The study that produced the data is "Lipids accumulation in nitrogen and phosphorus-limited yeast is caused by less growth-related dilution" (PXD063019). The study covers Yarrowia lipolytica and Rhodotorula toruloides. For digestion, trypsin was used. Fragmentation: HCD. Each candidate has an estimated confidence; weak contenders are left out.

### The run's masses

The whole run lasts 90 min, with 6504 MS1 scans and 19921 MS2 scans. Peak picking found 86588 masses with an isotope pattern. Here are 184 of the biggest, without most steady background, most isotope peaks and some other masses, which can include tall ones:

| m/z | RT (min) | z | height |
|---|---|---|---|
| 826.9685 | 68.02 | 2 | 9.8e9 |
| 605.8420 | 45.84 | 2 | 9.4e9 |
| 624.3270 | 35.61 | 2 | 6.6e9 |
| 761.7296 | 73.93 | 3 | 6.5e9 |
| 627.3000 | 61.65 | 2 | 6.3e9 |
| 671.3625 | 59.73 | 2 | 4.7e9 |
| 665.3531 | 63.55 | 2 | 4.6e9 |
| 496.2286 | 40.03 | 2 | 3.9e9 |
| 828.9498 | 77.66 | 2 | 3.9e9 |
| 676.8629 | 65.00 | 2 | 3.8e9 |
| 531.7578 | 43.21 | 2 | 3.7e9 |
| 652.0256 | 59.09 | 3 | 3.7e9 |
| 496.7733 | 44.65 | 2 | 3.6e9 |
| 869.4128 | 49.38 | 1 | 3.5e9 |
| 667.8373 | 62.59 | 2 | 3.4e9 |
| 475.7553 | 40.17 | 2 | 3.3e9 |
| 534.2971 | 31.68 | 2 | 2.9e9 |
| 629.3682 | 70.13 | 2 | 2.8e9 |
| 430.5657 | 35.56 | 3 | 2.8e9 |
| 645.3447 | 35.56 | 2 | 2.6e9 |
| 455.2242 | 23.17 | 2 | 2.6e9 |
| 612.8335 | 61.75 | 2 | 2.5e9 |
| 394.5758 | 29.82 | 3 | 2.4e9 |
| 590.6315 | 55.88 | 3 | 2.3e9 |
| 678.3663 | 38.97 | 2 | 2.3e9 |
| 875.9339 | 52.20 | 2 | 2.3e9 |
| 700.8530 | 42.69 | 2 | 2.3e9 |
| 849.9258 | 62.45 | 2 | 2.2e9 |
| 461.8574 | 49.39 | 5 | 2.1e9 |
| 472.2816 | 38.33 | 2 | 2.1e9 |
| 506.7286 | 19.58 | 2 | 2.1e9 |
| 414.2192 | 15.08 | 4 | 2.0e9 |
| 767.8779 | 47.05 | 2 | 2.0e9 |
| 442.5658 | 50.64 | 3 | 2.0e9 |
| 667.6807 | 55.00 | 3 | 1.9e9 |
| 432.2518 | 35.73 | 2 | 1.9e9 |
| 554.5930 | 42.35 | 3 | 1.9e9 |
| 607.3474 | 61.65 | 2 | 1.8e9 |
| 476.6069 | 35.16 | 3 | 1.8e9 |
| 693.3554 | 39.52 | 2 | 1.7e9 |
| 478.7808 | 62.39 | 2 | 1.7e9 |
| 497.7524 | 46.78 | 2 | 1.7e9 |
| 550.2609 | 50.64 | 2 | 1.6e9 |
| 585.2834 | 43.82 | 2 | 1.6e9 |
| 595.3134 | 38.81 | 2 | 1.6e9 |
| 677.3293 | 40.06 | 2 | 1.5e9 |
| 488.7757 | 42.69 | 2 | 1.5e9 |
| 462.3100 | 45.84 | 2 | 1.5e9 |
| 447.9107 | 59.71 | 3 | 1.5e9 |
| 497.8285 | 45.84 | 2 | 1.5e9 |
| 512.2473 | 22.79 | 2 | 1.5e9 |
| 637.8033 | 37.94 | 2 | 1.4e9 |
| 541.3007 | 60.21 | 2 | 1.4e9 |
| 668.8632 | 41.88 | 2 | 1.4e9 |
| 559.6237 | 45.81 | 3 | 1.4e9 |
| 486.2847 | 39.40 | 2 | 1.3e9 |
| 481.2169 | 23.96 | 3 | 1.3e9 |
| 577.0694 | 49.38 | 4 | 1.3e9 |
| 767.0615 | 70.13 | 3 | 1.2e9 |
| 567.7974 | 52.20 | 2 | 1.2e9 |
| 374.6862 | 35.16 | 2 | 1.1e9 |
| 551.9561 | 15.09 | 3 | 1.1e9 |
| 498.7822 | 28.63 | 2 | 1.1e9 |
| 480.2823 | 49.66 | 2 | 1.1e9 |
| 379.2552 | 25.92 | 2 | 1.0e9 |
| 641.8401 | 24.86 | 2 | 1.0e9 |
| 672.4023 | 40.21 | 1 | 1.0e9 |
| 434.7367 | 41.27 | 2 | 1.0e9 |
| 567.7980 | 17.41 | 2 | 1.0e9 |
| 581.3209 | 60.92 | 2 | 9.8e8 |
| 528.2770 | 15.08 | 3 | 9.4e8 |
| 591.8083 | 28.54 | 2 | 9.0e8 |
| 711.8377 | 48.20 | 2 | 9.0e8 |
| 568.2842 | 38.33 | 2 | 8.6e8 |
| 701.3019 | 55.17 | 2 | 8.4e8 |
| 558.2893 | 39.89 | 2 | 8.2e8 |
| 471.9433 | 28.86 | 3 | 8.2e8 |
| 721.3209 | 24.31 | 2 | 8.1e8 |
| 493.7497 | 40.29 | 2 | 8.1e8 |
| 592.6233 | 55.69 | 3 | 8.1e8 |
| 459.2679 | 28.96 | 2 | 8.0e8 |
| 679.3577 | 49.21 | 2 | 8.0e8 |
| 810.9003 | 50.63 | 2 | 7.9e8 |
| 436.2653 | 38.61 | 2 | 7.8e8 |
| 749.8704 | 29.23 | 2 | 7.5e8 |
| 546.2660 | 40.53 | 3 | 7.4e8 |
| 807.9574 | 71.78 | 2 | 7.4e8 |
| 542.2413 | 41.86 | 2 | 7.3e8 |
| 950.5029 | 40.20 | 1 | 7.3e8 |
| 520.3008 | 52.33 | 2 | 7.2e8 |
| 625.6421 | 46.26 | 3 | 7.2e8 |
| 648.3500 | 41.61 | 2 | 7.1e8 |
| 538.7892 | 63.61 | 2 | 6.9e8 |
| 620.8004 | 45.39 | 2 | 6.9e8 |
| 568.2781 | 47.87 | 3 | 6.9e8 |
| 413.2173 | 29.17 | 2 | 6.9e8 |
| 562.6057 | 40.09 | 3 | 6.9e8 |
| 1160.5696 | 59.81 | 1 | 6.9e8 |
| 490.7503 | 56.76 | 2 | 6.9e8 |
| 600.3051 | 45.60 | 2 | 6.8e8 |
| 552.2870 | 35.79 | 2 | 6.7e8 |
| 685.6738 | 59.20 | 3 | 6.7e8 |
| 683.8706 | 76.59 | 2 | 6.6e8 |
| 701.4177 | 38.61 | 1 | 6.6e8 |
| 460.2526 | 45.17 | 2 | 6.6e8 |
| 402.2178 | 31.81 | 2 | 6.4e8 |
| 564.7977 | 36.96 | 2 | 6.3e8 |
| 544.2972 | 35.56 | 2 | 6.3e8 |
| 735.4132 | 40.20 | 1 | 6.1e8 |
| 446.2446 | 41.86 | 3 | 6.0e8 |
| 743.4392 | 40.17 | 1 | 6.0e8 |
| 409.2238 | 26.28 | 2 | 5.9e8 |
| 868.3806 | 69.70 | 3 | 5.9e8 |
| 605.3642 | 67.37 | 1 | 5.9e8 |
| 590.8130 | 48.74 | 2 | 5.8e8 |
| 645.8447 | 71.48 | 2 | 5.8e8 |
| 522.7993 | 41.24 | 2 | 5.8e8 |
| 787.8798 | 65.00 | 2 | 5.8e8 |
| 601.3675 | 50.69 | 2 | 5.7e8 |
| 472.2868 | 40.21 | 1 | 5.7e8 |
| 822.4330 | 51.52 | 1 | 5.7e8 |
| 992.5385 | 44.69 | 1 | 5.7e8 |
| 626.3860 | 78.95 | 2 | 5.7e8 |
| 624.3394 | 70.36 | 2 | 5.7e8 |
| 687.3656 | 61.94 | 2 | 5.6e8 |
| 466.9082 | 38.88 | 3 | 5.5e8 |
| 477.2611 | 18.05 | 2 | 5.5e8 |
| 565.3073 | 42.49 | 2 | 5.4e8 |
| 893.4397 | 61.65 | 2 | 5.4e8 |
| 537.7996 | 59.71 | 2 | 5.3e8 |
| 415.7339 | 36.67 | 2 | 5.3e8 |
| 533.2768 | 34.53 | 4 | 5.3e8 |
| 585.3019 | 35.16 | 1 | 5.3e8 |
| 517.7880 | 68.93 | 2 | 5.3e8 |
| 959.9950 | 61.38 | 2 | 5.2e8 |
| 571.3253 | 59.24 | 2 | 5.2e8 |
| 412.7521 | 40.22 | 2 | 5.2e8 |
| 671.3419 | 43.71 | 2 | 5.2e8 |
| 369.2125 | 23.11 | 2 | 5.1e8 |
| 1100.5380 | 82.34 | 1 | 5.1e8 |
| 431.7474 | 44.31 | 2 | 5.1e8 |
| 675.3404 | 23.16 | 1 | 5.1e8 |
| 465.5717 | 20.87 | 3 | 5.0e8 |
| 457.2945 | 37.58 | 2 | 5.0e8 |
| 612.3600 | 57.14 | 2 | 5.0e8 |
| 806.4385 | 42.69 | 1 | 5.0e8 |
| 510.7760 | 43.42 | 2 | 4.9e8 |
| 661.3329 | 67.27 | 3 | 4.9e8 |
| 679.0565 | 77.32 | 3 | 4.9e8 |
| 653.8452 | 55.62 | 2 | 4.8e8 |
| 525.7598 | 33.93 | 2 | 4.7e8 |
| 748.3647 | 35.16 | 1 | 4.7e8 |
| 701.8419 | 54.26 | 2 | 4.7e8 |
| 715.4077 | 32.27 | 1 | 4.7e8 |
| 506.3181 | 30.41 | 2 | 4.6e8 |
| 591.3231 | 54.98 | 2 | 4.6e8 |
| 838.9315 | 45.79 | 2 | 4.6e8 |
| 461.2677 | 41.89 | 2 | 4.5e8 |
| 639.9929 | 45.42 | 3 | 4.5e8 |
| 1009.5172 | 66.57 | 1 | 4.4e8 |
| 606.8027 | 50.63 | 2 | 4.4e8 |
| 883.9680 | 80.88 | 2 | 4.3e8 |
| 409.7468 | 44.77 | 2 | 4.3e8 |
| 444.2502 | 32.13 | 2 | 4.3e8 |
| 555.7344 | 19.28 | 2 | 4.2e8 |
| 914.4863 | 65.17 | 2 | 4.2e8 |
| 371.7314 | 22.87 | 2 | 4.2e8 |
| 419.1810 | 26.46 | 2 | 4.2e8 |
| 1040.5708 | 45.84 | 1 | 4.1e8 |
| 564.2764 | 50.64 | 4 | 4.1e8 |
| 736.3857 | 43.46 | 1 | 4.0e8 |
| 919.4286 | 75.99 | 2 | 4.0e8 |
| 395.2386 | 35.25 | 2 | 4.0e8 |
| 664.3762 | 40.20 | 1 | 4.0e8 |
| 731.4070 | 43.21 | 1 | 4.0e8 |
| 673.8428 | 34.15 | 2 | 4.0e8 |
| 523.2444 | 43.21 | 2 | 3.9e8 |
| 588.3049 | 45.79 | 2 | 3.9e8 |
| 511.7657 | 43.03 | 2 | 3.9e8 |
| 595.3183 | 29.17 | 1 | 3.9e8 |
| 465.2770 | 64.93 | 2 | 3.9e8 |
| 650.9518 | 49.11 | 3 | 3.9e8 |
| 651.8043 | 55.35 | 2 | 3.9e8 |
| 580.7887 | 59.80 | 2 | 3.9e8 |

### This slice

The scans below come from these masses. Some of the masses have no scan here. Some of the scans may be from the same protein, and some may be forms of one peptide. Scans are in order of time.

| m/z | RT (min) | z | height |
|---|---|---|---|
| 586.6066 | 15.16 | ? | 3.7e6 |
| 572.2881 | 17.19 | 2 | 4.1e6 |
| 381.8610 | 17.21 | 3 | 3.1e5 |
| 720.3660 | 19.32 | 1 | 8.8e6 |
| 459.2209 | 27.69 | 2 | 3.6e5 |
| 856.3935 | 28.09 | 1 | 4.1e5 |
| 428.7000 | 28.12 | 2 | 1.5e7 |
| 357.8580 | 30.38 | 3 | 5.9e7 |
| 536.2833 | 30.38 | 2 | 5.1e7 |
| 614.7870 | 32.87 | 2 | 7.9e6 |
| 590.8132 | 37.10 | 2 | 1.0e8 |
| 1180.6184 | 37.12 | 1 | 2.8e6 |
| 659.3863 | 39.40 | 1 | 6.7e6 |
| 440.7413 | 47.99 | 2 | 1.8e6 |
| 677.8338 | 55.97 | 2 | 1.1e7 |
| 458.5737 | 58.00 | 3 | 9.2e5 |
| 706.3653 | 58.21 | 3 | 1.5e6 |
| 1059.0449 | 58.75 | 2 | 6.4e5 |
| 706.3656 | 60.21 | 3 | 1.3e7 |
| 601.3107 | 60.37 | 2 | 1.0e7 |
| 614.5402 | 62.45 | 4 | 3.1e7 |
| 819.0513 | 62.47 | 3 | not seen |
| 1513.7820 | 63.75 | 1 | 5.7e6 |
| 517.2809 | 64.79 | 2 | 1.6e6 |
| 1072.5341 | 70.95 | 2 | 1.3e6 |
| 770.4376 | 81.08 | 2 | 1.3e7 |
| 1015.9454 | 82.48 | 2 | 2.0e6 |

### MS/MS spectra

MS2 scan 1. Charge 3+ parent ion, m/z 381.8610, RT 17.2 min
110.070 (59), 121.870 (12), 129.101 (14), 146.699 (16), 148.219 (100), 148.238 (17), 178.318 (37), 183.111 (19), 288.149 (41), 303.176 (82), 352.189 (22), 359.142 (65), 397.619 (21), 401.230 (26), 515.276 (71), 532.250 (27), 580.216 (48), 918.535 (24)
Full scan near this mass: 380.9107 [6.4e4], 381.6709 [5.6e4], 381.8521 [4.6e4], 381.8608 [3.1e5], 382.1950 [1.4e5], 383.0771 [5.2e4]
Proposed sequence: RMLNPNDQR
Certainty: 90%
Could also be: none
From: RHTO0S05e07206g1_1 (RHTO0S_05e07206g, A0A061B186)
Fragment ions: 288.15 is b(2), 303.18 is y(2), 401.23 is b(3), 515.28 is b(4), 532.25 is y(4)

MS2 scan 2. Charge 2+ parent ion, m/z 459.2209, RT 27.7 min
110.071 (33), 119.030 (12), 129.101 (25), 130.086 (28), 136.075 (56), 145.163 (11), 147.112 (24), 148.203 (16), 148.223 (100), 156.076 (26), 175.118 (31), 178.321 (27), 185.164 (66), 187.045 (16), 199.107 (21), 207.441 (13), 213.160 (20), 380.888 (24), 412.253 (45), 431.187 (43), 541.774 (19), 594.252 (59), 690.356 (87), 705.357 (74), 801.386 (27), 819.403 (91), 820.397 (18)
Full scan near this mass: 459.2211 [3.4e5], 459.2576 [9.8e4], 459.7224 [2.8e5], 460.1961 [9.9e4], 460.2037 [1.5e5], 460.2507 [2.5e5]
Proposed sequence: unassigned

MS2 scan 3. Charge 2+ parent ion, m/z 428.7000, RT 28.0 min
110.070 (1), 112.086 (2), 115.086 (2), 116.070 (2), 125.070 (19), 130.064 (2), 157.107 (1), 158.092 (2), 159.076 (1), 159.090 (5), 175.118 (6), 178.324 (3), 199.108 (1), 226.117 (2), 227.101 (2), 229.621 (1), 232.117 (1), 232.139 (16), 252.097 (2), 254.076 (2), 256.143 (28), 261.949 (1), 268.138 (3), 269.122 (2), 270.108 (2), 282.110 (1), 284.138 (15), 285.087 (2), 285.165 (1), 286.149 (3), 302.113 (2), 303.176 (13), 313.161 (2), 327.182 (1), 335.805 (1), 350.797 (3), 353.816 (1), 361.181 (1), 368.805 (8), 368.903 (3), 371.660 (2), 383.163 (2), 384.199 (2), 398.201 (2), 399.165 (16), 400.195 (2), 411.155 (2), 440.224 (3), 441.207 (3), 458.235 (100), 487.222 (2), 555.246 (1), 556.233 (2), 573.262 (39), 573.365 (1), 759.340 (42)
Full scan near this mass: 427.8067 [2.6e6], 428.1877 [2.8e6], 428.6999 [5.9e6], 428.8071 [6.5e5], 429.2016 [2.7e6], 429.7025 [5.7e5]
Proposed sequence: PWDPEGR
Certainty: 99%
Could also be: none
From: 40S ribosomal protein S3 (Rt10032_c19g6211, A0A511KRP3)
Fragment ions: 112.09 is R-NH3 immonium, 157.11 is y(1)-H2O, 158.09 is y(1)-NH3, 159.09 is W immonium, 175.12 is y(1), 199.11 is internal PE-CO, 227.10 is internal PE, 229.62 is y(4)²⁺, 232.14 is y(2), 256.14 is a(2), 284.14 is b(2), 302.11 is internal WD, 361.18 is y(3), 371.66 is y(6)-NH3²⁺, 399.17 is b(3), 440.22 is y(4)-H2O, 441.21 is y(4)-NH3, 458.24 is y(4), 555.25 is y(5)-H2O, 556.23 is y(5)-NH3, 573.26 is y(5), 759.34 is y(6)

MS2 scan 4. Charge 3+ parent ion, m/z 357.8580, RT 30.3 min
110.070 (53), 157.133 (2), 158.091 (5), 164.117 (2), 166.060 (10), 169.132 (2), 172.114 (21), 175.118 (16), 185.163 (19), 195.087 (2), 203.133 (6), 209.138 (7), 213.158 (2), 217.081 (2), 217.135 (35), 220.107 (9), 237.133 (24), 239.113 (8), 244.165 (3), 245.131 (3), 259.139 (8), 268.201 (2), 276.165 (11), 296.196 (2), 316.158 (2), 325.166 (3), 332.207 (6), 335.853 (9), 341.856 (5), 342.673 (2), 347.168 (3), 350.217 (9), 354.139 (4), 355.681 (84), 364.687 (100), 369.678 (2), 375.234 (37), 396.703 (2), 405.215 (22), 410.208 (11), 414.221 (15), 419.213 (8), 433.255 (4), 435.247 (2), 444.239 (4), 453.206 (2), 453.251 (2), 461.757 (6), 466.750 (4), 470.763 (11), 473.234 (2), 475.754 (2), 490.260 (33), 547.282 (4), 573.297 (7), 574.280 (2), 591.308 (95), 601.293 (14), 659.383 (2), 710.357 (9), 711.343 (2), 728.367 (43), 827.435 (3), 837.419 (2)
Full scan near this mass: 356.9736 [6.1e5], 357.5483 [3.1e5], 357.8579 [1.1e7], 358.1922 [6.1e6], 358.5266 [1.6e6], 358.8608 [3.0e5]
Proposed sequence: MLVHTDVTR
Certainty: 99%
Could also be: none
From: Rab GDP dissociation inhibitor (RHTO0S_08e04852g, A0A061B2M6)
Fragment ions: 110.07 is H immonium, 158.09 is y(1)-NH3, 175.12 is y(1), 185.16 is internal LV-CO, 209.14 is internal VH-CO, 213.16 is internal LV, 217.08 is internal TD, 217.14 is a(2), 237.13 is internal VH, 239.11 is internal HT, 245.13 is b(2), 259.14 is y(2)-NH3, 276.17 is y(2), 350.22 is internal LVH, 354.14 is internal HTD, 355.68 is y(6)-H2O²⁺, 364.69 is y(6)²⁺, 375.23 is y(3), 405.22 is y(7)-H2O²⁺, 414.22 is y(7)²⁺, 453.21 is internal VHTD, 461.76 is y(8)-H2O²⁺, 470.76 is y(8)²⁺, 473.23 is y(4)-NH3, 490.26 is y(4), 573.30 is y(5)-H2O, 574.28 is y(5)-NH3, 591.31 is y(5), 710.36 is y(6)-H2O, 711.34 is y(6)-NH3, 728.37 is y(6), 827.44 is y(7)

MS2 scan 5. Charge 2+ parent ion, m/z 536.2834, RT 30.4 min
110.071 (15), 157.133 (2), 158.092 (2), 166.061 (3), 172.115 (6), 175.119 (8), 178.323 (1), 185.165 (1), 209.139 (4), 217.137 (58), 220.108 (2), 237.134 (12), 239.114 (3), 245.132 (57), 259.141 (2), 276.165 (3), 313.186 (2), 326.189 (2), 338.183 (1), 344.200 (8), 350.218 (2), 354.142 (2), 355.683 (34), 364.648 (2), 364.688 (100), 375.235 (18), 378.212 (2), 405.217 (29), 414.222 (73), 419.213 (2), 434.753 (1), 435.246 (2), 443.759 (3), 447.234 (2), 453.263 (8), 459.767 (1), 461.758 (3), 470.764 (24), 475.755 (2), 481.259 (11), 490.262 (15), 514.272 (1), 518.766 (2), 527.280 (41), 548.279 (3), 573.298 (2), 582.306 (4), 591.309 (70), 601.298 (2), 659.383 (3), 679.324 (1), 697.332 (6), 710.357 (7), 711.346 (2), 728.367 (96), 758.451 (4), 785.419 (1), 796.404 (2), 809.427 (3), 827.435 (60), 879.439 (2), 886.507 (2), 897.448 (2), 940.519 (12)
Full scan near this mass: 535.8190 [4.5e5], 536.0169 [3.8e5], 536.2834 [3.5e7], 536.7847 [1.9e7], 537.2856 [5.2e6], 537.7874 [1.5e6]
Same neutral mass as scan 4, in a different charge state and at about the same time. Shared peaks include scan 4's y(3), y(4), y(5), y(6), y(6)²⁺, y(7), y(7)²⁺ and y(8)²⁺.
Proposed sequence: MLVHTDVTR
Certainty: 99%
Could also be: none
From: Rab GDP dissociation inhibitor (RHTO0S_08e04852g, A0A061B2M6)
Fragment ions: 110.07 is H immonium, 158.09 is y(1)-NH3, 175.12 is y(1), 209.14 is internal VH-CO, 217.14 is a(2), 237.13 is internal VH, 239.11 is internal HT, 245.13 is b(2), 259.14 is y(2)-NH3, 276.17 is y(2), 326.19 is b(3)-H2O, 338.18 is internal VHT, 344.20 is b(3), 350.22 is internal LVH, 354.14 is internal HTD, 355.68 is y(6)-H2O²⁺, 364.69 is y(6)²⁺, 375.24 is y(3), 405.22 is y(7)-H2O²⁺, 414.22 is y(7)²⁺, 453.26 is a(4), 461.76 is y(8)-H2O²⁺, 470.76 is y(8)²⁺, 481.26 is b(4), 490.26 is y(4), 527.28 is precursor-H2O²⁺, 573.30 is y(5)-H2O, 582.31 is b(5), 591.31 is y(5), 679.32 is b(6)-H2O, 697.33 is b(6), 710.36 is y(6)-H2O, 711.35 is y(6)-NH3, 728.37 is y(6), 796.40 is b(7), 809.43 is y(7)-H2O, 827.44 is y(7), 879.44 is b(8)-H2O, 897.45 is b(8), 940.52 is y(8)

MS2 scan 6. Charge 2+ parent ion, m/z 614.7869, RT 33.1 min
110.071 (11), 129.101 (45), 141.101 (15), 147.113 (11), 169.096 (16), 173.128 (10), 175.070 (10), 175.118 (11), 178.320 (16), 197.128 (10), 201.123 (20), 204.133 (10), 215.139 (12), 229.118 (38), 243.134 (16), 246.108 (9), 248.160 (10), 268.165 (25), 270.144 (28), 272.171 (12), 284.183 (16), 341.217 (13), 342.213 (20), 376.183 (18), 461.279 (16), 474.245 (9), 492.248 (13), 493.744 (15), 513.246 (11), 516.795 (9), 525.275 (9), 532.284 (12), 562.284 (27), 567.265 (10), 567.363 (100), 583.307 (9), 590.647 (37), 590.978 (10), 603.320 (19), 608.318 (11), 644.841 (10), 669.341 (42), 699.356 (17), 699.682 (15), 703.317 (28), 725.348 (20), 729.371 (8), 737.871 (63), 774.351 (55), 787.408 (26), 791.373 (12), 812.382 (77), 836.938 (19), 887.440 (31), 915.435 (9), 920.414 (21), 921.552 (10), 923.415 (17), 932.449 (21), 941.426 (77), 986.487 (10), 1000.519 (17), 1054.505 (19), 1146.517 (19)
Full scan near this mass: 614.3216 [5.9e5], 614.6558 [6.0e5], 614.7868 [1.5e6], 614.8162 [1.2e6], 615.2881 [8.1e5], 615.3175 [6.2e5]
Proposed sequence: SSIESYSVGDGK
Certainty: 99%
Could also be: none
From: RHTO0S01e18338g1_1 (RHTO0S_01e18338g, A0A061ALR1)
Fragment ions: 129.10 is y(1)-H2O, 147.11 is y(1), 175.07 is b(2), 204.13 is y(2), 270.14 is b(3)-H2O, 376.18 is y(4), 562.28 is y(6), 725.35 is y(7), 812.38 is y(8), 923.42 is y(9)-H2O, 941.43 is y(9), 1054.51 is y(10)
Another precursor seems to contribute: VEIIANDQGNR (2+), giving 175.12 is y(1), 229.12 is b(2), 474.25 is y(4), 703.32 is y(6), 774.35 is y(7), 1000.52 is y(9)

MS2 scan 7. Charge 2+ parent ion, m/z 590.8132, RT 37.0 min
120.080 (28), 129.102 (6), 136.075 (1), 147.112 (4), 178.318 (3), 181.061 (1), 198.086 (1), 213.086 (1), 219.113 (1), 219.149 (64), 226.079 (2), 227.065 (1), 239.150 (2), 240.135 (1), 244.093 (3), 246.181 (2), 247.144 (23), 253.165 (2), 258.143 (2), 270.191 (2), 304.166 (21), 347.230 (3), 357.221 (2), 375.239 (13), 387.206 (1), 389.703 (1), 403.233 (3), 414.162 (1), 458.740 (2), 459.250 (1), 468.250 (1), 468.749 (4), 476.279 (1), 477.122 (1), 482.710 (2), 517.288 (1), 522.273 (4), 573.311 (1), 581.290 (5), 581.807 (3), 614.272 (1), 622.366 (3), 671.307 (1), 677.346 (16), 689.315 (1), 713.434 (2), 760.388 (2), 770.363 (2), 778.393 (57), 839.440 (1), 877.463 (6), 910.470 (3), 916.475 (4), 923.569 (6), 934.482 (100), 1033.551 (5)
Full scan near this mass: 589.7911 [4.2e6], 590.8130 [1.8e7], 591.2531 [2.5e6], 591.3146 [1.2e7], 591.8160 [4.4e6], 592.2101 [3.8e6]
Proposed sequence: FVGVTSGGETVK
Certainty: 99%
Could also be: none
From: Rab GDP dissociation inhibitor (RHTO0S_08e04852g, A0A061B2M6)
Fragment ions: 120.08 is F immonium, 129.10 is y(1)-H2O, 147.11 is y(1), 219.15 is a(2), 240.14 is internal GVT-H2O, 244.09 is internal GGE, 246.18 is y(2), 247.14 is b(2), 258.14 is internal GVT, 304.17 is b(3), 347.23 is y(3), 375.24 is a(4), 389.70 is y(8)²⁺, 403.23 is b(4), 458.74 is y(10)-H2O²⁺, 581.81 is precursor-H2O²⁺, 677.35 is y(7), 760.39 is y(8)-H2O, 778.39 is y(8), 877.46 is y(9), 916.48 is y(10)-H2O, 934.48 is y(10), 1033.55 is y(11)

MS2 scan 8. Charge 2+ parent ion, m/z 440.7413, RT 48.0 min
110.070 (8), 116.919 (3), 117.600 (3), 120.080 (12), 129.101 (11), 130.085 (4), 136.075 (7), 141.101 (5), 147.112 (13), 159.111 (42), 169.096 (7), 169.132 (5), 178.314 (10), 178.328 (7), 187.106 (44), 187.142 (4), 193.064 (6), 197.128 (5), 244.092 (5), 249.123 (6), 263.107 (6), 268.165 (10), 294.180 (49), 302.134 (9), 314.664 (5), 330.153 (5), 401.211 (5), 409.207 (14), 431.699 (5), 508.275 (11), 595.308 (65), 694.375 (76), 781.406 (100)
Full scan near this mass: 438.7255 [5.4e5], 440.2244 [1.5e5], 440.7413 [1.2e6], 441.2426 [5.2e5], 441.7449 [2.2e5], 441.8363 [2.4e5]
Proposed sequence: VSVSVDFK
Certainty: 99%
Could also be: none
From: Proteophosphoglycan ppg4 (Rt10032_c07g3272, A0A511KH55)
Fragment ions: 120.08 is F immonium, 129.10 is y(1)-H2O, 130.09 is y(1)-NH3, 147.11 is y(1), 159.11 is a(2), 169.10 is b(2)-H2O, 187.11 is b(2), 268.17 is b(3)-H2O, 294.18 is y(2), 302.13 is internal SVD, 409.21 is y(3), 508.28 is y(4), 595.31 is y(5), 694.38 is y(6), 781.41 is y(7)

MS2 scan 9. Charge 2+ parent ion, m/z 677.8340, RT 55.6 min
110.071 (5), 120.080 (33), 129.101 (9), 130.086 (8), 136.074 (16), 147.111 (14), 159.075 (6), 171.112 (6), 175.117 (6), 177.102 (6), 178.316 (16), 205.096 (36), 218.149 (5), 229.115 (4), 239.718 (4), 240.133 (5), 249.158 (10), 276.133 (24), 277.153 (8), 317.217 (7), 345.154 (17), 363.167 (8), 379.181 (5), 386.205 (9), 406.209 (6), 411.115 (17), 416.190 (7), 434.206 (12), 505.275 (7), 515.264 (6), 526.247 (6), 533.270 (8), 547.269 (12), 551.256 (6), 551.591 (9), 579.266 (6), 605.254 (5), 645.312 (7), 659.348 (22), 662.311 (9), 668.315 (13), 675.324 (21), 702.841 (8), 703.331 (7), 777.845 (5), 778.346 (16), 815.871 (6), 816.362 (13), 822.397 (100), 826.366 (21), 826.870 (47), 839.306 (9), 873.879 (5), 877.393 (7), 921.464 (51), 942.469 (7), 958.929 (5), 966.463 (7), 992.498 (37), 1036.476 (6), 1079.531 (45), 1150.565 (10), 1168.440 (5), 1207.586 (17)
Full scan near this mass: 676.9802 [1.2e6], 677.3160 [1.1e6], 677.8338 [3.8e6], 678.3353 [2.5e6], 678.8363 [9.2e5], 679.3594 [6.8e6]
Proposed sequence: FGASAVFQDDVAK
Certainty: 99%
Could also be: none
From: BY PROTMAP: gi|472585019|gb|EMS22585.1| ATP-dependent helicase STH1/SNF2 [Rhodosporidium toruloides NP11] gi|647403338|emb|CDR49466.1| RHTO0S27e00276g1_1 [Rhodosporidium toruloides] (FGENESH: predicted gene_6.23, A0A0K3CFD9)
Fragment ions: 120.08 is F immonium, 129.10 is y(1)-H2O, 130.09 is y(1)-NH3, 147.11 is y(1), 159.08 is internal AS, 171.11 is internal AV, 177.10 is a(2), 205.10 is b(2), 218.15 is y(2), 276.13 is b(3), 317.22 is y(3), 345.15 is b(4)-H2O, 363.17 is b(4), 406.21 is a(5), 416.19 is b(5)-H2O, 434.21 is b(5), 505.28 is a(6), 515.26 is b(6)-H2O, 533.27 is b(6), 547.27 is y(5), 675.32 is y(6), 822.40 is y(7), 921.46 is y(8), 992.50 is y(9), 1079.53 is y(10), 1150.57 is y(11), 1207.59 is y(12)

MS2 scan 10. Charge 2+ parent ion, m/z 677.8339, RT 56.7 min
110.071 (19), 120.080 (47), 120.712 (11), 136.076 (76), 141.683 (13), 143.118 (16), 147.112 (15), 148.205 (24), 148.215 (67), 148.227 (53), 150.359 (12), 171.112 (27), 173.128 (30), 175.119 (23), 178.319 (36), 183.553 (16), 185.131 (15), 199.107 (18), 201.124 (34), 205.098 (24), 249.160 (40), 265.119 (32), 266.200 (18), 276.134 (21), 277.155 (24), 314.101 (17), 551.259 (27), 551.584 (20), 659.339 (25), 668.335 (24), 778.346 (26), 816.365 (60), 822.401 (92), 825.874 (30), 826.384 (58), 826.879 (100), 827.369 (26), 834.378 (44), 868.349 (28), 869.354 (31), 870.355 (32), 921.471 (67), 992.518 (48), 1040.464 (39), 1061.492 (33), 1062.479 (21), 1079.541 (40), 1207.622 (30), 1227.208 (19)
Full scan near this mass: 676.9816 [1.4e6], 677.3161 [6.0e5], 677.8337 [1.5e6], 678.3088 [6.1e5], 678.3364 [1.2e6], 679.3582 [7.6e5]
The same precursor as scan 9. The peaks in common include scan 9's b(2), b(3), y(1), y(7), y(8) and y(10).
Proposed sequence: FGASAVFQDDVAK
Certainty: 99%
Could also be: none
From: BY PROTMAP: gi|472585019|gb|EMS22585.1| ATP-dependent helicase STH1/SNF2 [Rhodosporidium toruloides NP11] gi|647403338|emb|CDR49466.1| RHTO0S27e00276g1_1 [Rhodosporidium toruloides] (FGENESH: predicted gene_6.23, A0A0K3CFD9)
Fragment ions: 120.08 is F immonium, 147.11 is y(1), 201.12 is y(2)-NH3, 205.10 is b(2), 276.13 is b(3), 822.40 is y(7), 921.47 is y(8), 1079.54 is y(10)

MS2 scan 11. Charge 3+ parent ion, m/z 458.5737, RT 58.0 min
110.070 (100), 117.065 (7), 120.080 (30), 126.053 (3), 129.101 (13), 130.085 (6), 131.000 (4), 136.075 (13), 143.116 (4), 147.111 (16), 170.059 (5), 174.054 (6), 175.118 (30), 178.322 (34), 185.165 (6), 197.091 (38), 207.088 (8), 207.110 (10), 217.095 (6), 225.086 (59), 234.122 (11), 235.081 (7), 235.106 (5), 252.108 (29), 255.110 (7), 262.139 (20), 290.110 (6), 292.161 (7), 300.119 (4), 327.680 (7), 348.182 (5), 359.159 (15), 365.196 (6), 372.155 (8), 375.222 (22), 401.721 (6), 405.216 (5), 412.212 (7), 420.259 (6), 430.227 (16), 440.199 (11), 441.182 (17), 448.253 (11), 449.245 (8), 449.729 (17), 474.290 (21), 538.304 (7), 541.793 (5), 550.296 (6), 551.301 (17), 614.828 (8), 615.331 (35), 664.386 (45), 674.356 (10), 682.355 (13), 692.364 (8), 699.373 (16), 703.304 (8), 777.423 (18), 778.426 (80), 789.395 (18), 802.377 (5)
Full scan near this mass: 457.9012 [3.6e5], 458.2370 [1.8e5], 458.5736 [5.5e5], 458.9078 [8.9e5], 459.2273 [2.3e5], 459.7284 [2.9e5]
Proposed sequence: none found

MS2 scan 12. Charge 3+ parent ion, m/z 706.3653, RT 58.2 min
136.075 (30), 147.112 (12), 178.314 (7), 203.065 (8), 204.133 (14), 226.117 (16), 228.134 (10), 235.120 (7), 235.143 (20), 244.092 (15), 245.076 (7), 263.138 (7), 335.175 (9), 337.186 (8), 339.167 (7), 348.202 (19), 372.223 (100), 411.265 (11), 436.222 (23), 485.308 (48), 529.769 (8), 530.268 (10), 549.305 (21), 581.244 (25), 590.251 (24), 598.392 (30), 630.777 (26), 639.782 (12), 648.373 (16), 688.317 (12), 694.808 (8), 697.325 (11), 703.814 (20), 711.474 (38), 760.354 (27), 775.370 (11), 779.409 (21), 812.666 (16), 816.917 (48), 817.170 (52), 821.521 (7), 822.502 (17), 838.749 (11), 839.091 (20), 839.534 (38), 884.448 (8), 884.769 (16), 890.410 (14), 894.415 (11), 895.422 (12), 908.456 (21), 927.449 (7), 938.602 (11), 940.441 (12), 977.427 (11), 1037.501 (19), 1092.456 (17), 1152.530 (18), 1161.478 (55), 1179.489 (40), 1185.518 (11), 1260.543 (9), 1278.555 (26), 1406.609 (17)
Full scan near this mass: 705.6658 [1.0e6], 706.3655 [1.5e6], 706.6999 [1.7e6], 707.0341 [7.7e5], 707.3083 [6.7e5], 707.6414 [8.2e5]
Proposed sequence: HPIPNTDDSDSVQIIIPQK
Certainty: 50%
Could also be: HPIPNTDDSDSVQIILPQK, 50%
The I/L forms fit the peaks equally well.
From: Rab GDP dissociation inhibitor (RHTO0S_08e04852g, A0A061B2M6)
Fragment ions for the first candidate: 147.11 is y(1), 203.07 is internal DS, 226.12 is internal PQ, 228.13 is internal VQ, 235.12 is b(2), 348.20 is b(3), 372.22 is y(3), 485.31 is y(4), 581.24 is b(11)-H2O²⁺, 590.25 is b(11)²⁺, 598.39 is y(5), 630.78 is b(12)-H2O²⁺, 639.78 is b(12)²⁺, 694.81 is b(13)-H2O²⁺, 703.81 is b(13)²⁺, 711.47 is y(6), 760.35 is b(14)²⁺, 775.37 is b(7), 822.50 is y(7)-NH3, 839.53 is y(7), 938.60 is y(8), 977.43 is b(9), 1092.46 is b(10), 1161.48 is b(11)-H2O, 1179.49 is b(11), 1260.54 is b(12)-H2O, 1278.56 is b(12), 1406.61 is b(13)

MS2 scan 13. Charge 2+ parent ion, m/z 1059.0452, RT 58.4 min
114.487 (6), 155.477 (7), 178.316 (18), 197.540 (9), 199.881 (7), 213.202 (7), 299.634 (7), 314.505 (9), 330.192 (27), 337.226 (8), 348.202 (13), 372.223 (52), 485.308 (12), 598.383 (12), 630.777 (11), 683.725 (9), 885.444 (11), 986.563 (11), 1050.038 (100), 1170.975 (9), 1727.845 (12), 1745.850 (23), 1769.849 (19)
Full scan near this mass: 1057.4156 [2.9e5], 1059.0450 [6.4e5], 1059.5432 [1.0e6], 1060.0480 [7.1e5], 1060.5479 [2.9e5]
Proposed sequence: HPIPNTDDSDSVQIIIPQK
Certainty: 30%
Could also be: HPIPNTDDSDSVQIILPQK, 30%
The I/L forms fit the peaks equally well.
From: Rab GDP dissociation inhibitor (RHTO0S_08e04852g, A0A061B2M6), if the peptide is right
Fragment ions for the first candidate: 330.19 is b(3)-H2O, 348.20 is b(3), 372.22 is y(3), 485.31 is y(4), 598.38 is y(5), 630.78 is b(12)-H2O²⁺, 885.44 is y(16)²⁺, 1050.04 is precursor-H2O²⁺, 1727.85 is b(16)-H2O, 1745.85 is b(16)

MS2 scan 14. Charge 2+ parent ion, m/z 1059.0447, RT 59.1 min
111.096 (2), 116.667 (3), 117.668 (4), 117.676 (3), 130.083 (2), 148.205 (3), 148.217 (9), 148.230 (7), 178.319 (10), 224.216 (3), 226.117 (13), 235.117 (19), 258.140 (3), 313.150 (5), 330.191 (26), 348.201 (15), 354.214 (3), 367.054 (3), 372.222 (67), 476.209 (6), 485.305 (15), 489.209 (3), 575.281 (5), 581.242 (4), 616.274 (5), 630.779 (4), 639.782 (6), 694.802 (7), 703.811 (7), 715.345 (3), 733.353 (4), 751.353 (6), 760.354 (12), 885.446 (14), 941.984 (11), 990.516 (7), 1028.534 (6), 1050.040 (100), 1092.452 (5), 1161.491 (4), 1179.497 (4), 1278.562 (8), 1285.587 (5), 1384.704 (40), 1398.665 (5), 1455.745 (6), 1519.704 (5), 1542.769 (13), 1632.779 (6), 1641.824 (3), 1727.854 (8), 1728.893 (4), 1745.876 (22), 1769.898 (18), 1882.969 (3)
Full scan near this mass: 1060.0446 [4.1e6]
Proposed sequence: HPIPNTDDSDSVQIIIPQK
Certainty: 50%
Could also be: HPIPNTDDSDSVQIILPQK, 50%
The I/L forms fit the peaks equally well.
From: Rab GDP dissociation inhibitor (RHTO0S_08e04852g, A0A061B2M6)
Fragment ions for the first candidate: 226.12 is internal PQ, 235.12 is b(2), 313.15 is internal PNT, 330.19 is b(3)-H2O, 348.20 is b(3), 354.21 is y(3)-H2O, 372.22 is y(3), 485.31 is y(4), 581.24 is b(11)-H2O²⁺, 630.78 is b(12)-H2O²⁺, 639.78 is b(12)²⁺, 694.80 is b(13)-H2O²⁺, 703.81 is b(13)²⁺, 751.35 is b(14)-H2O²⁺, 760.35 is b(14)²⁺, 885.45 is y(16)²⁺, 941.98 is y(17)²⁺, 990.52 is y(18)²⁺, 1050.04 is precursor-H2O²⁺, 1092.45 is b(10), 1161.49 is b(11)-H2O, 1179.50 is b(11), 1278.56 is b(12), 1519.70 is b(14), 1632.78 is b(15), 1727.85 is b(16)-H2O, 1745.88 is b(16), 1769.90 is y(16), 1882.97 is y(17)

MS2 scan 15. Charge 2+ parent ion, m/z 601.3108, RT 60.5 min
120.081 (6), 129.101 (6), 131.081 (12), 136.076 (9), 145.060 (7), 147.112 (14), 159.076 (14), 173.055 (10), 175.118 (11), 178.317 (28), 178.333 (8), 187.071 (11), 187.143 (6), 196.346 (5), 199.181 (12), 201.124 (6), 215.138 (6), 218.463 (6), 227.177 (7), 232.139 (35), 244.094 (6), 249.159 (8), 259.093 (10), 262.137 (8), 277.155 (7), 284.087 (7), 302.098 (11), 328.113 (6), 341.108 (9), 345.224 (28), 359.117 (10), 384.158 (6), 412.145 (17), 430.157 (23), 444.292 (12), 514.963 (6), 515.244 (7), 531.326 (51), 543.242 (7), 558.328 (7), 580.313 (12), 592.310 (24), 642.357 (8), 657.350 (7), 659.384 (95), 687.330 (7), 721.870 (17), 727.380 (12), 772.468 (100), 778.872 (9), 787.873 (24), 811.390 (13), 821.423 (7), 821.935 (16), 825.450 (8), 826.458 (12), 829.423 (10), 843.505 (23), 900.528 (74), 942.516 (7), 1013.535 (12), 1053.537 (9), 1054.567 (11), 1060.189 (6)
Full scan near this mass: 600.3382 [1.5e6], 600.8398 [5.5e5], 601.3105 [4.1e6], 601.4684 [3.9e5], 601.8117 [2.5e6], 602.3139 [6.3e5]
Proposed sequence: DGEGALQSVLGR
Certainty: 99%
Could also be: none
From: 18S rRNA factor 2 (RHTO0S_08e07338g, A0A061BAC7)
Fragment ions: 145.06 is a(2), 159.08 is internal GE-CO, 173.06 is b(2), 175.12 is y(1), 187.07 is internal GE, 232.14 is y(2), 244.09 is internal GEG, 284.09 is b(3)-H2O, 302.10 is b(3), 341.11 is b(4)-H2O, 345.22 is y(3), 359.12 is b(4), 412.15 is b(5)-H2O, 430.16 is b(5), 444.29 is y(4), 515.24 is a(6), 531.33 is y(5), 543.24 is b(6), 592.31 is precursor-H2O²⁺, 642.36 is y(6)-NH3, 659.38 is y(6), 772.47 is y(7), 843.51 is y(8), 900.53 is y(9)

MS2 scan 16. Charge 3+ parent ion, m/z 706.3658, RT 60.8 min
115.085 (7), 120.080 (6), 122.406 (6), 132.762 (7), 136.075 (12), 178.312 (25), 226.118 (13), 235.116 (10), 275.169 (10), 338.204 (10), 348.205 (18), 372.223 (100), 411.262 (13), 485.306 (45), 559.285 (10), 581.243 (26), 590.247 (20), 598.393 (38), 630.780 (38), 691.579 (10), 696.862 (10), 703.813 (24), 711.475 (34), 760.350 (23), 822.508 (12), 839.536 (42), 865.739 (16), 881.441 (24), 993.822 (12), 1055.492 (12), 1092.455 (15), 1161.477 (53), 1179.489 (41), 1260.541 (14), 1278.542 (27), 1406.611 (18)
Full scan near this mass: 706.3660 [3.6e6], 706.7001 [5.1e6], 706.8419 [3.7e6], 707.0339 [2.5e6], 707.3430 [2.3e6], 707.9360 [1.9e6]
Proposed sequence: HPIPNTDDSDSVQIIIPQK
Certainty: 50%
Could also be: HPIPNTDDSDSVQIILPQK, 50%
The I/L forms fit the peaks equally well.
From: Rab GDP dissociation inhibitor (RHTO0S_08e04852g, A0A061B2M6)
Fragment ions for the first candidate: 226.12 is internal PQ, 235.12 is b(2), 275.17 is y(2), 348.21 is b(3), 372.22 is y(3), 485.31 is y(4), 581.24 is b(11)-H2O²⁺, 590.25 is b(11)²⁺, 598.39 is y(5), 630.78 is b(12)-H2O²⁺, 703.81 is b(13)²⁺, 711.48 is y(6), 760.35 is b(14)²⁺, 822.51 is y(7)-NH3, 839.54 is y(7), 1092.46 is b(10), 1161.48 is b(11)-H2O, 1179.49 is b(11), 1260.54 is b(12)-H2O, 1278.54 is b(12), 1406.61 is b(13)

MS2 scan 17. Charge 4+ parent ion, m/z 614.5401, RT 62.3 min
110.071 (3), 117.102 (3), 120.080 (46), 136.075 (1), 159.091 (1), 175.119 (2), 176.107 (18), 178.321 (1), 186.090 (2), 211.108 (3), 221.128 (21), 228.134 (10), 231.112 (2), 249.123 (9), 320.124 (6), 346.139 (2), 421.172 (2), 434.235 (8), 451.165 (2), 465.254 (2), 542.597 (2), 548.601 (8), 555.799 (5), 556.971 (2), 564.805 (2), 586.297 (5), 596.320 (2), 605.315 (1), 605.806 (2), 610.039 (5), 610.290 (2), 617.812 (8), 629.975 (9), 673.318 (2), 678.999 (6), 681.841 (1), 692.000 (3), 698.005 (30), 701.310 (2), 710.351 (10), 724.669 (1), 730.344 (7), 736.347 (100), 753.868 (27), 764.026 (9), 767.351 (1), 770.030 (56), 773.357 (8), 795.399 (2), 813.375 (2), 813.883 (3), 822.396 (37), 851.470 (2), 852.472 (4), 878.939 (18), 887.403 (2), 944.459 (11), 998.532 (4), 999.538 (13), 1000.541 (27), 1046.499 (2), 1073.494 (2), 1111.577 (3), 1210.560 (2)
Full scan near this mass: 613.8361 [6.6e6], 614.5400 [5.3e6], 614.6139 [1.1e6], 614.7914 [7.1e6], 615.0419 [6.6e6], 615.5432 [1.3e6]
Proposed sequence: FTDGFMLHSGQPARDFVDSATR
Certainty: 99%
Could also be: none
From: 40S ribosomal protein S3 (Rt10032_c19g6211, A0A511KRP3)
Fragment ions: 110.07 is H immonium, 120.08 is F immonium, 175.12 is y(1), 221.13 is a(2), 231.11 is b(2)-H2O, 249.12 is b(2), 320.12 is internal DGF, 346.14 is b(3)-H2O, 421.17 is b(4), 434.24 is y(4), 451.17 is internal DGFM, 548.60 is y(15)³⁺, 586.30 is y(16)³⁺, 610.04 is precursor-H2O⁴⁺, 610.29 is precursor-NH3⁴⁺, 617.81 is y(11)²⁺, 629.98 is y(17)³⁺, 679.00 is y(18)³⁺, 681.84 is y(12)²⁺, 698.01 is y(19)³⁺, 710.35 is y(13)²⁺, 736.35 is y(20)³⁺, 753.87 is y(14)²⁺, 770.03 is y(21)³⁺, 795.40 is y(7), 813.88 is y(15)-NH3²⁺, 822.40 is y(15)²⁺, 878.94 is y(16)²⁺, 944.46 is y(17)²⁺, 1046.50 is y(19)²⁺

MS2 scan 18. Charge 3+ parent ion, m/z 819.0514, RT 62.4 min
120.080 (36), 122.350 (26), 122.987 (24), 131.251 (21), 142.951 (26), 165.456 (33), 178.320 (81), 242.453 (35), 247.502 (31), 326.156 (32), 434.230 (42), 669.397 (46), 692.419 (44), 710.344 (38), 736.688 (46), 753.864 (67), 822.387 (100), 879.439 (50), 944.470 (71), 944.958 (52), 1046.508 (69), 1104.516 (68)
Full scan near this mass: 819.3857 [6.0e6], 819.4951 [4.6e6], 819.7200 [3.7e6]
Same neutral mass as scan 17, in a different charge state and at about the same time. The peaks in common include that scan's y(4), y(13)²⁺, y(14)²⁺, y(15)²⁺, y(17)²⁺ and y(19)²⁺.
Proposed sequence: FTDGFMLHSGQPARDFVDSATR
Certainty: 90%
Could also be: none
From: 40S ribosomal protein S3 (Rt10032_c19g6211, A0A511KRP3)
Fragment ions: 120.08 is F immonium, 434.23 is y(4), 710.34 is y(13)²⁺, 753.86 is y(14)²⁺, 822.39 is y(15)²⁺, 944.47 is y(17)²⁺, 944.96 is b(17)-H2O²⁺, 1046.51 is y(19)²⁺

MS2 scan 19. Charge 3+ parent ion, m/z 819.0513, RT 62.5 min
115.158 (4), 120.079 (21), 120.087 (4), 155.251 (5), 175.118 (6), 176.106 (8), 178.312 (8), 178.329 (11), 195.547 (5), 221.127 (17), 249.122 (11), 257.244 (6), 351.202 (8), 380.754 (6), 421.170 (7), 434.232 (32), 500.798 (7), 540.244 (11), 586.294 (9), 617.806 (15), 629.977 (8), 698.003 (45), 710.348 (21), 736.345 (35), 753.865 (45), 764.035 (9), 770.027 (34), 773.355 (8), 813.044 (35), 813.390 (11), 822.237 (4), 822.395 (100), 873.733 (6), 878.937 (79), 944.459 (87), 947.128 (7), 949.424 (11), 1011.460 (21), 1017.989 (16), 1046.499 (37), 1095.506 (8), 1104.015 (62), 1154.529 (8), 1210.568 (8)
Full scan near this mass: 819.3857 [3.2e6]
The same precursor as scan 18 and at about the same time. The peaks in common include that scan's y(4), y(13)²⁺, y(14)²⁺, y(15)²⁺, y(17)²⁺ and y(19)²⁺.
Proposed sequence: FTDGFMLHSGQPARDFVDSATR
Certainty: 99%
Could also be: none
From: 40S ribosomal protein S3 (Rt10032_c19g6211, A0A511KRP3)
Fragment ions: 120.08 is F immonium, 175.12 is y(1), 221.13 is a(2), 249.12 is b(2), 421.17 is b(4), 434.23 is y(4), 617.81 is y(11)²⁺, 698.00 is y(19)³⁺, 710.35 is y(13)²⁺, 736.35 is y(20)³⁺, 753.87 is y(14)²⁺, 770.03 is y(21)³⁺, 773.36 is b(14)²⁺, 813.04 is precursor-H2O³⁺, 813.39 is y(15)-H2O²⁺, 822.40 is y(15)²⁺, 878.94 is y(16)²⁺, 944.46 is y(17)²⁺, 949.42 is b(8), 1011.46 is b(18)²⁺, 1017.99 is y(18)²⁺, 1046.50 is y(19)²⁺, 1095.51 is y(20)-NH3²⁺, 1104.02 is y(20)²⁺, 1154.53 is y(21)²⁺

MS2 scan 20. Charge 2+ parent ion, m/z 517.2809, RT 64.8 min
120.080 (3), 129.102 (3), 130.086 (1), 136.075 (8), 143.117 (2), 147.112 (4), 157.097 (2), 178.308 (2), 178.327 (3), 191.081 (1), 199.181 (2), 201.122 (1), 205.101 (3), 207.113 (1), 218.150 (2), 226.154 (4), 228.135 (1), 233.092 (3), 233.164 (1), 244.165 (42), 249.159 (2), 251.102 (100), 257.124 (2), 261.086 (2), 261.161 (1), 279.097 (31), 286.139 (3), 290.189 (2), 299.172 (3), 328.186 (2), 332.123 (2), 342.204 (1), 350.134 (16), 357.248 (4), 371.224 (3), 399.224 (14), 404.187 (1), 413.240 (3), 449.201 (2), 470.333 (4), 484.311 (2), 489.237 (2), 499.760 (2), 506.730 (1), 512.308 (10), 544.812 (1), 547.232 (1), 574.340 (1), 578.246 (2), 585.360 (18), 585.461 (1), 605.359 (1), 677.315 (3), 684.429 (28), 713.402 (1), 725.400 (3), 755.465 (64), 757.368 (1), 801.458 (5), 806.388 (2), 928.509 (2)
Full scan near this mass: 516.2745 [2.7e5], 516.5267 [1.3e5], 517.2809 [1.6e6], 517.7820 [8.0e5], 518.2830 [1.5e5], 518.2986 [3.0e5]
Proposed sequence: DYAVDLIPK
Certainty: 99%
Could also be: none
From: Rab GDP dissociation inhibitor (RHTO0S_08e04852g, A0A061B2M6)
Fragment ions: 129.10 is y(1)-H2O, 130.09 is y(1)-NH3, 136.08 is Y immonium, 147.11 is y(1), 226.15 is y(2)-H2O, 244.17 is y(2), 251.10 is a(2), 261.09 is b(2)-H2O, 279.10 is b(2), 286.14 is internal AVD, 328.19 is internal VDL, 332.12 is b(3)-H2O, 342.20 is internal DLI, 350.13 is b(3), 357.25 is y(3), 399.22 is internal AVDL, 449.20 is b(4), 470.33 is y(4), 585.36 is y(5), 677.32 is b(6), 684.43 is y(6), 755.47 is y(7)

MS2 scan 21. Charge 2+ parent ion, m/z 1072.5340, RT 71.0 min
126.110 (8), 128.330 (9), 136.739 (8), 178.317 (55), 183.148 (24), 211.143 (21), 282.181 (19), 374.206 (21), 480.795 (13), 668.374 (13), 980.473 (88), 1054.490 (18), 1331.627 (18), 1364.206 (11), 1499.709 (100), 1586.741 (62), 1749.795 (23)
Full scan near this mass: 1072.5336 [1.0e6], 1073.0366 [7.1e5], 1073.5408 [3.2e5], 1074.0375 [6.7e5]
Proposed sequence: IAPIYSPASSGSYDNVFVTR
Certainty: 90%
Could also be: none
From: Rab GDP dissociation inhibitor (RHTO0S_08e04852g, A0A061B2M6)
Fragment ions: 183.15 is internal PI-CO, 211.14 is internal PI, 282.18 is b(3), 374.21 is internal PIY, 980.47 is y(18)²⁺, 1331.63 is y(12), 1499.71 is y(14), 1586.74 is y(15), 1749.80 is y(16)

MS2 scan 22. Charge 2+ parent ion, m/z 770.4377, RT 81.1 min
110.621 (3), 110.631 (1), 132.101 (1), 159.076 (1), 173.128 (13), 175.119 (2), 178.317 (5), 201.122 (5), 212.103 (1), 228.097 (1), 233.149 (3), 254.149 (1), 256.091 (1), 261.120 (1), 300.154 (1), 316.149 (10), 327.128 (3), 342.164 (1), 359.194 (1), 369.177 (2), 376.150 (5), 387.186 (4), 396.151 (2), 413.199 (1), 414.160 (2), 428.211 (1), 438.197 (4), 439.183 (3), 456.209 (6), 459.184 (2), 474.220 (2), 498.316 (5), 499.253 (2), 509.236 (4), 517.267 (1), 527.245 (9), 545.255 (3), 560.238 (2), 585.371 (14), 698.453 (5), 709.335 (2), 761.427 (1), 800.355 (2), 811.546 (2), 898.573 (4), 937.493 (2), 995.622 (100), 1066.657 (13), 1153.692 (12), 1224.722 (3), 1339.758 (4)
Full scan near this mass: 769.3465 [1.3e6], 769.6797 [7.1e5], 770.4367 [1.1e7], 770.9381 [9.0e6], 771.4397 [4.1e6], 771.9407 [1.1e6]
Proposed sequence: SLDASAPSLLPTLVR
Certainty: 99%
Could also be: none
From: Acetyltransferase (FGENESH: predicted gene_10.114, A0A0K3CQF1)
Fragment ions: 159.08 is internal AS, 173.13 is a(2), 175.12 is y(1), 201.12 is b(2), 300.15 is internal LDA, 316.15 is b(3), 359.19 is a(4), 369.18 is b(4)-H2O, 387.19 is b(4), 456.21 is b(5)-H2O, 474.22 is b(5), 498.32 is y(9)²⁺, 527.25 is b(6)-H2O, 545.26 is b(6), 585.37 is y(5), 698.45 is y(6), 761.43 is precursor-H2O²⁺, 811.55 is y(7), 898.57 is y(8), 937.49 is b(10)-H2O, 995.62 is y(9), 1066.66 is y(10), 1153.69 is y(11), 1224.72 is y(12), 1339.76 is y(13)

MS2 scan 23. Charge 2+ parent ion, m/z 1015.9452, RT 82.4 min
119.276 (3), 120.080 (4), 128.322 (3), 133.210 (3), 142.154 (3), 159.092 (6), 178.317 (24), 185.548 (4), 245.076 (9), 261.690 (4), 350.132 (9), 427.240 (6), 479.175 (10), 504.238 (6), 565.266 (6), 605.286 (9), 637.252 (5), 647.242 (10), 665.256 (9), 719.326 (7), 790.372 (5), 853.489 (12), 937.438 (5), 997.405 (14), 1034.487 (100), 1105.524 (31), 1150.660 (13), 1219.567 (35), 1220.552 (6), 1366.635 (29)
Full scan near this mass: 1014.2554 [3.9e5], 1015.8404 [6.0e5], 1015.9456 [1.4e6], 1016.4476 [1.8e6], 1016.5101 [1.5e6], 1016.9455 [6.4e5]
Proposed sequence: SFDEWFNAPFANTGGQDK
Certainty: 99%
Could also be: none
From: BY PROTMAP: gi|472585019|gb|EMS22585.1| ATP-dependent helicase STH1/SNF2 [Rhodosporidium toruloides NP11] gi|647403338|emb|CDR49466.1| RHTO0S27e00276g1_1 [Rhodosporidium toruloides] (FGENESH: predicted gene_6.23, A0A0K3CFD9)
Fragment ions: 120.08 is F immonium, 159.09 is W immonium, 245.08 is internal DE, 350.13 is b(3), 479.18 is b(4), 504.24 is y(5), 605.29 is y(6), 647.24 is b(5)-H2O, 665.26 is b(5), 719.33 is y(7), 790.37 is y(8), 937.44 is y(9), 997.41 is b(8), 1034.49 is y(10), 1105.52 is y(11), 1219.57 is y(12), 1366.64 is y(13)

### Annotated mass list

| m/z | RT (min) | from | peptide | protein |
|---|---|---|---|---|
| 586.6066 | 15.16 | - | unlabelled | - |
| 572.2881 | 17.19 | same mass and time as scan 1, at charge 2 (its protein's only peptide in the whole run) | RMLNPNDQR | RHTO0S05e07206g1_1 (A0A061B186) (rests on one peptide) |
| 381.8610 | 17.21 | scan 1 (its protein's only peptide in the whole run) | RMLNPNDQR | RHTO0S05e07206g1_1 (A0A061B186) (rests on one peptide) |
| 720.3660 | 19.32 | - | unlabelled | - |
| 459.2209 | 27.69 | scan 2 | unlabelled | - |
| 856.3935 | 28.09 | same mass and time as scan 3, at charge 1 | PWDPEGR | 40S ribosomal protein S3 (A0A511KRP3) |
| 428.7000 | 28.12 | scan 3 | PWDPEGR | 40S ribosomal protein S3 (A0A511KRP3) |
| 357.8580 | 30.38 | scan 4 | MLVHTDVTR | Rab GDP dissociation inhibitor (A0A061B2M6) |
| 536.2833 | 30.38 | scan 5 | MLVHTDVTR | Rab GDP dissociation inhibitor (A0A061B2M6) |
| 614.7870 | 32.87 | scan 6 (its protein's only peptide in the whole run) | SSIESYSVGDGK | RHTO0S01e18338g1_1 (A0A061ALR1) (rests on one peptide) |
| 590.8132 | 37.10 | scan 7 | FVGVTSGGETVK | Rab GDP dissociation inhibitor (A0A061B2M6) |
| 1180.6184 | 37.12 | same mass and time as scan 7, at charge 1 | FVGVTSGGETVK | Rab GDP dissociation inhibitor (A0A061B2M6) |
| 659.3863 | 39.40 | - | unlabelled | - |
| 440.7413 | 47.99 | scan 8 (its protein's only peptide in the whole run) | VSVSVDFK | Proteophosphoglycan ppg4 (A0A511KH55) (rests on one peptide) |
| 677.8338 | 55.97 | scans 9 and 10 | FGASAVFQDDVAK | BY PROTMAP: gi|472585019|gb|EMS22585.1| ATP-dependent helicase STH1/SNF2 [Rhodosporidium toruloides NP11] gi|647403338|emb|CDR49466.1| RHTO0S27e00276g1_1 [Rhodosporidium toruloides] (A0A0K3CFD9) |
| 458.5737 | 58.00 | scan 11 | unlabelled | - |
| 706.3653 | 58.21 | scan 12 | HPIPNTDDSDSVQIIIPQK (I or L uncertain) | Rab GDP dissociation inhibitor (A0A061B2M6) |
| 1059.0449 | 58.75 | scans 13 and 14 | HPIPNTDDSDSVQIIIPQK (I or L uncertain) | Rab GDP dissociation inhibitor (A0A061B2M6) |
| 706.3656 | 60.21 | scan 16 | HPIPNTDDSDSVQIIIPQK (I or L uncertain) | Rab GDP dissociation inhibitor (A0A061B2M6) |
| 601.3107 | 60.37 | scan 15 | DGEGALQSVLGR | 18S rRNA factor 2 (A0A061BAC7) |
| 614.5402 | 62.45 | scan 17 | FTDGFMLHSGQPARDFVDSATR | 40S ribosomal protein S3 (A0A511KRP3) |
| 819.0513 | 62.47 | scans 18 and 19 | FTDGFMLHSGQPARDFVDSATR | 40S ribosomal protein S3 (A0A511KRP3) |
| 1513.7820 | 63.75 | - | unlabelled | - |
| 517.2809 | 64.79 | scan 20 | DYAVDLIPK | Rab GDP dissociation inhibitor (A0A061B2M6) |
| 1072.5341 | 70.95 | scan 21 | IAPIYSPASSGSYDNVFVTR | Rab GDP dissociation inhibitor (A0A061B2M6) |
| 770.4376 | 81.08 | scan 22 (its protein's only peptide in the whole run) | SLDASAPSLLPTLVR | Acetyltransferase (A0A0K3CQF1) (rests on one peptide) |
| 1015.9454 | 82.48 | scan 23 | SFDEWFNAPFANTGGQDK | BY PROTMAP: gi|472585019|gb|EMS22585.1| ATP-dependent helicase STH1/SNF2 [Rhodosporidium toruloides NP11] gi|647403338|emb|CDR49466.1| RHTO0S27e00276g1_1 [Rhodosporidium toruloides] (A0A0K3CFD9) |

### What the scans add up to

- Scans 3, 17, 18 and 19: 2 peptides of 40S ribosomal protein S3 (Rt10032_c19g6211, A0A511KRP3). These scans cover residues 154-175 and 193-199 of its 264 residues.
- Scans 4, 5, 7, 12, 14, 16, 20 and 21: 5 peptides of Rab GDP dissociation inhibitor (RHTO0S_08e04852g, A0A061B2M6). These scans cover residues 69-77, 88-96, 264-275, 316-334 and 393-412 of its 452 residues. Scan 13 may belong here too.
- Scans 9, 10 and 23: 2 peptides of BY PROTMAP: gi|472585019|gb|EMS22585.1| ATP-dependent helicase STH1/SNF2 [Rhodosporidium toruloides NP11] gi|647403338|emb|CDR49466.1| RHTO0S27e00276g1_1 [Rhodosporidium toruloides] (FGENESH: predicted gene_6.23, A0A0K3CFD9). These scans cover residues 481-493 and 705-722 of its 1329 residues.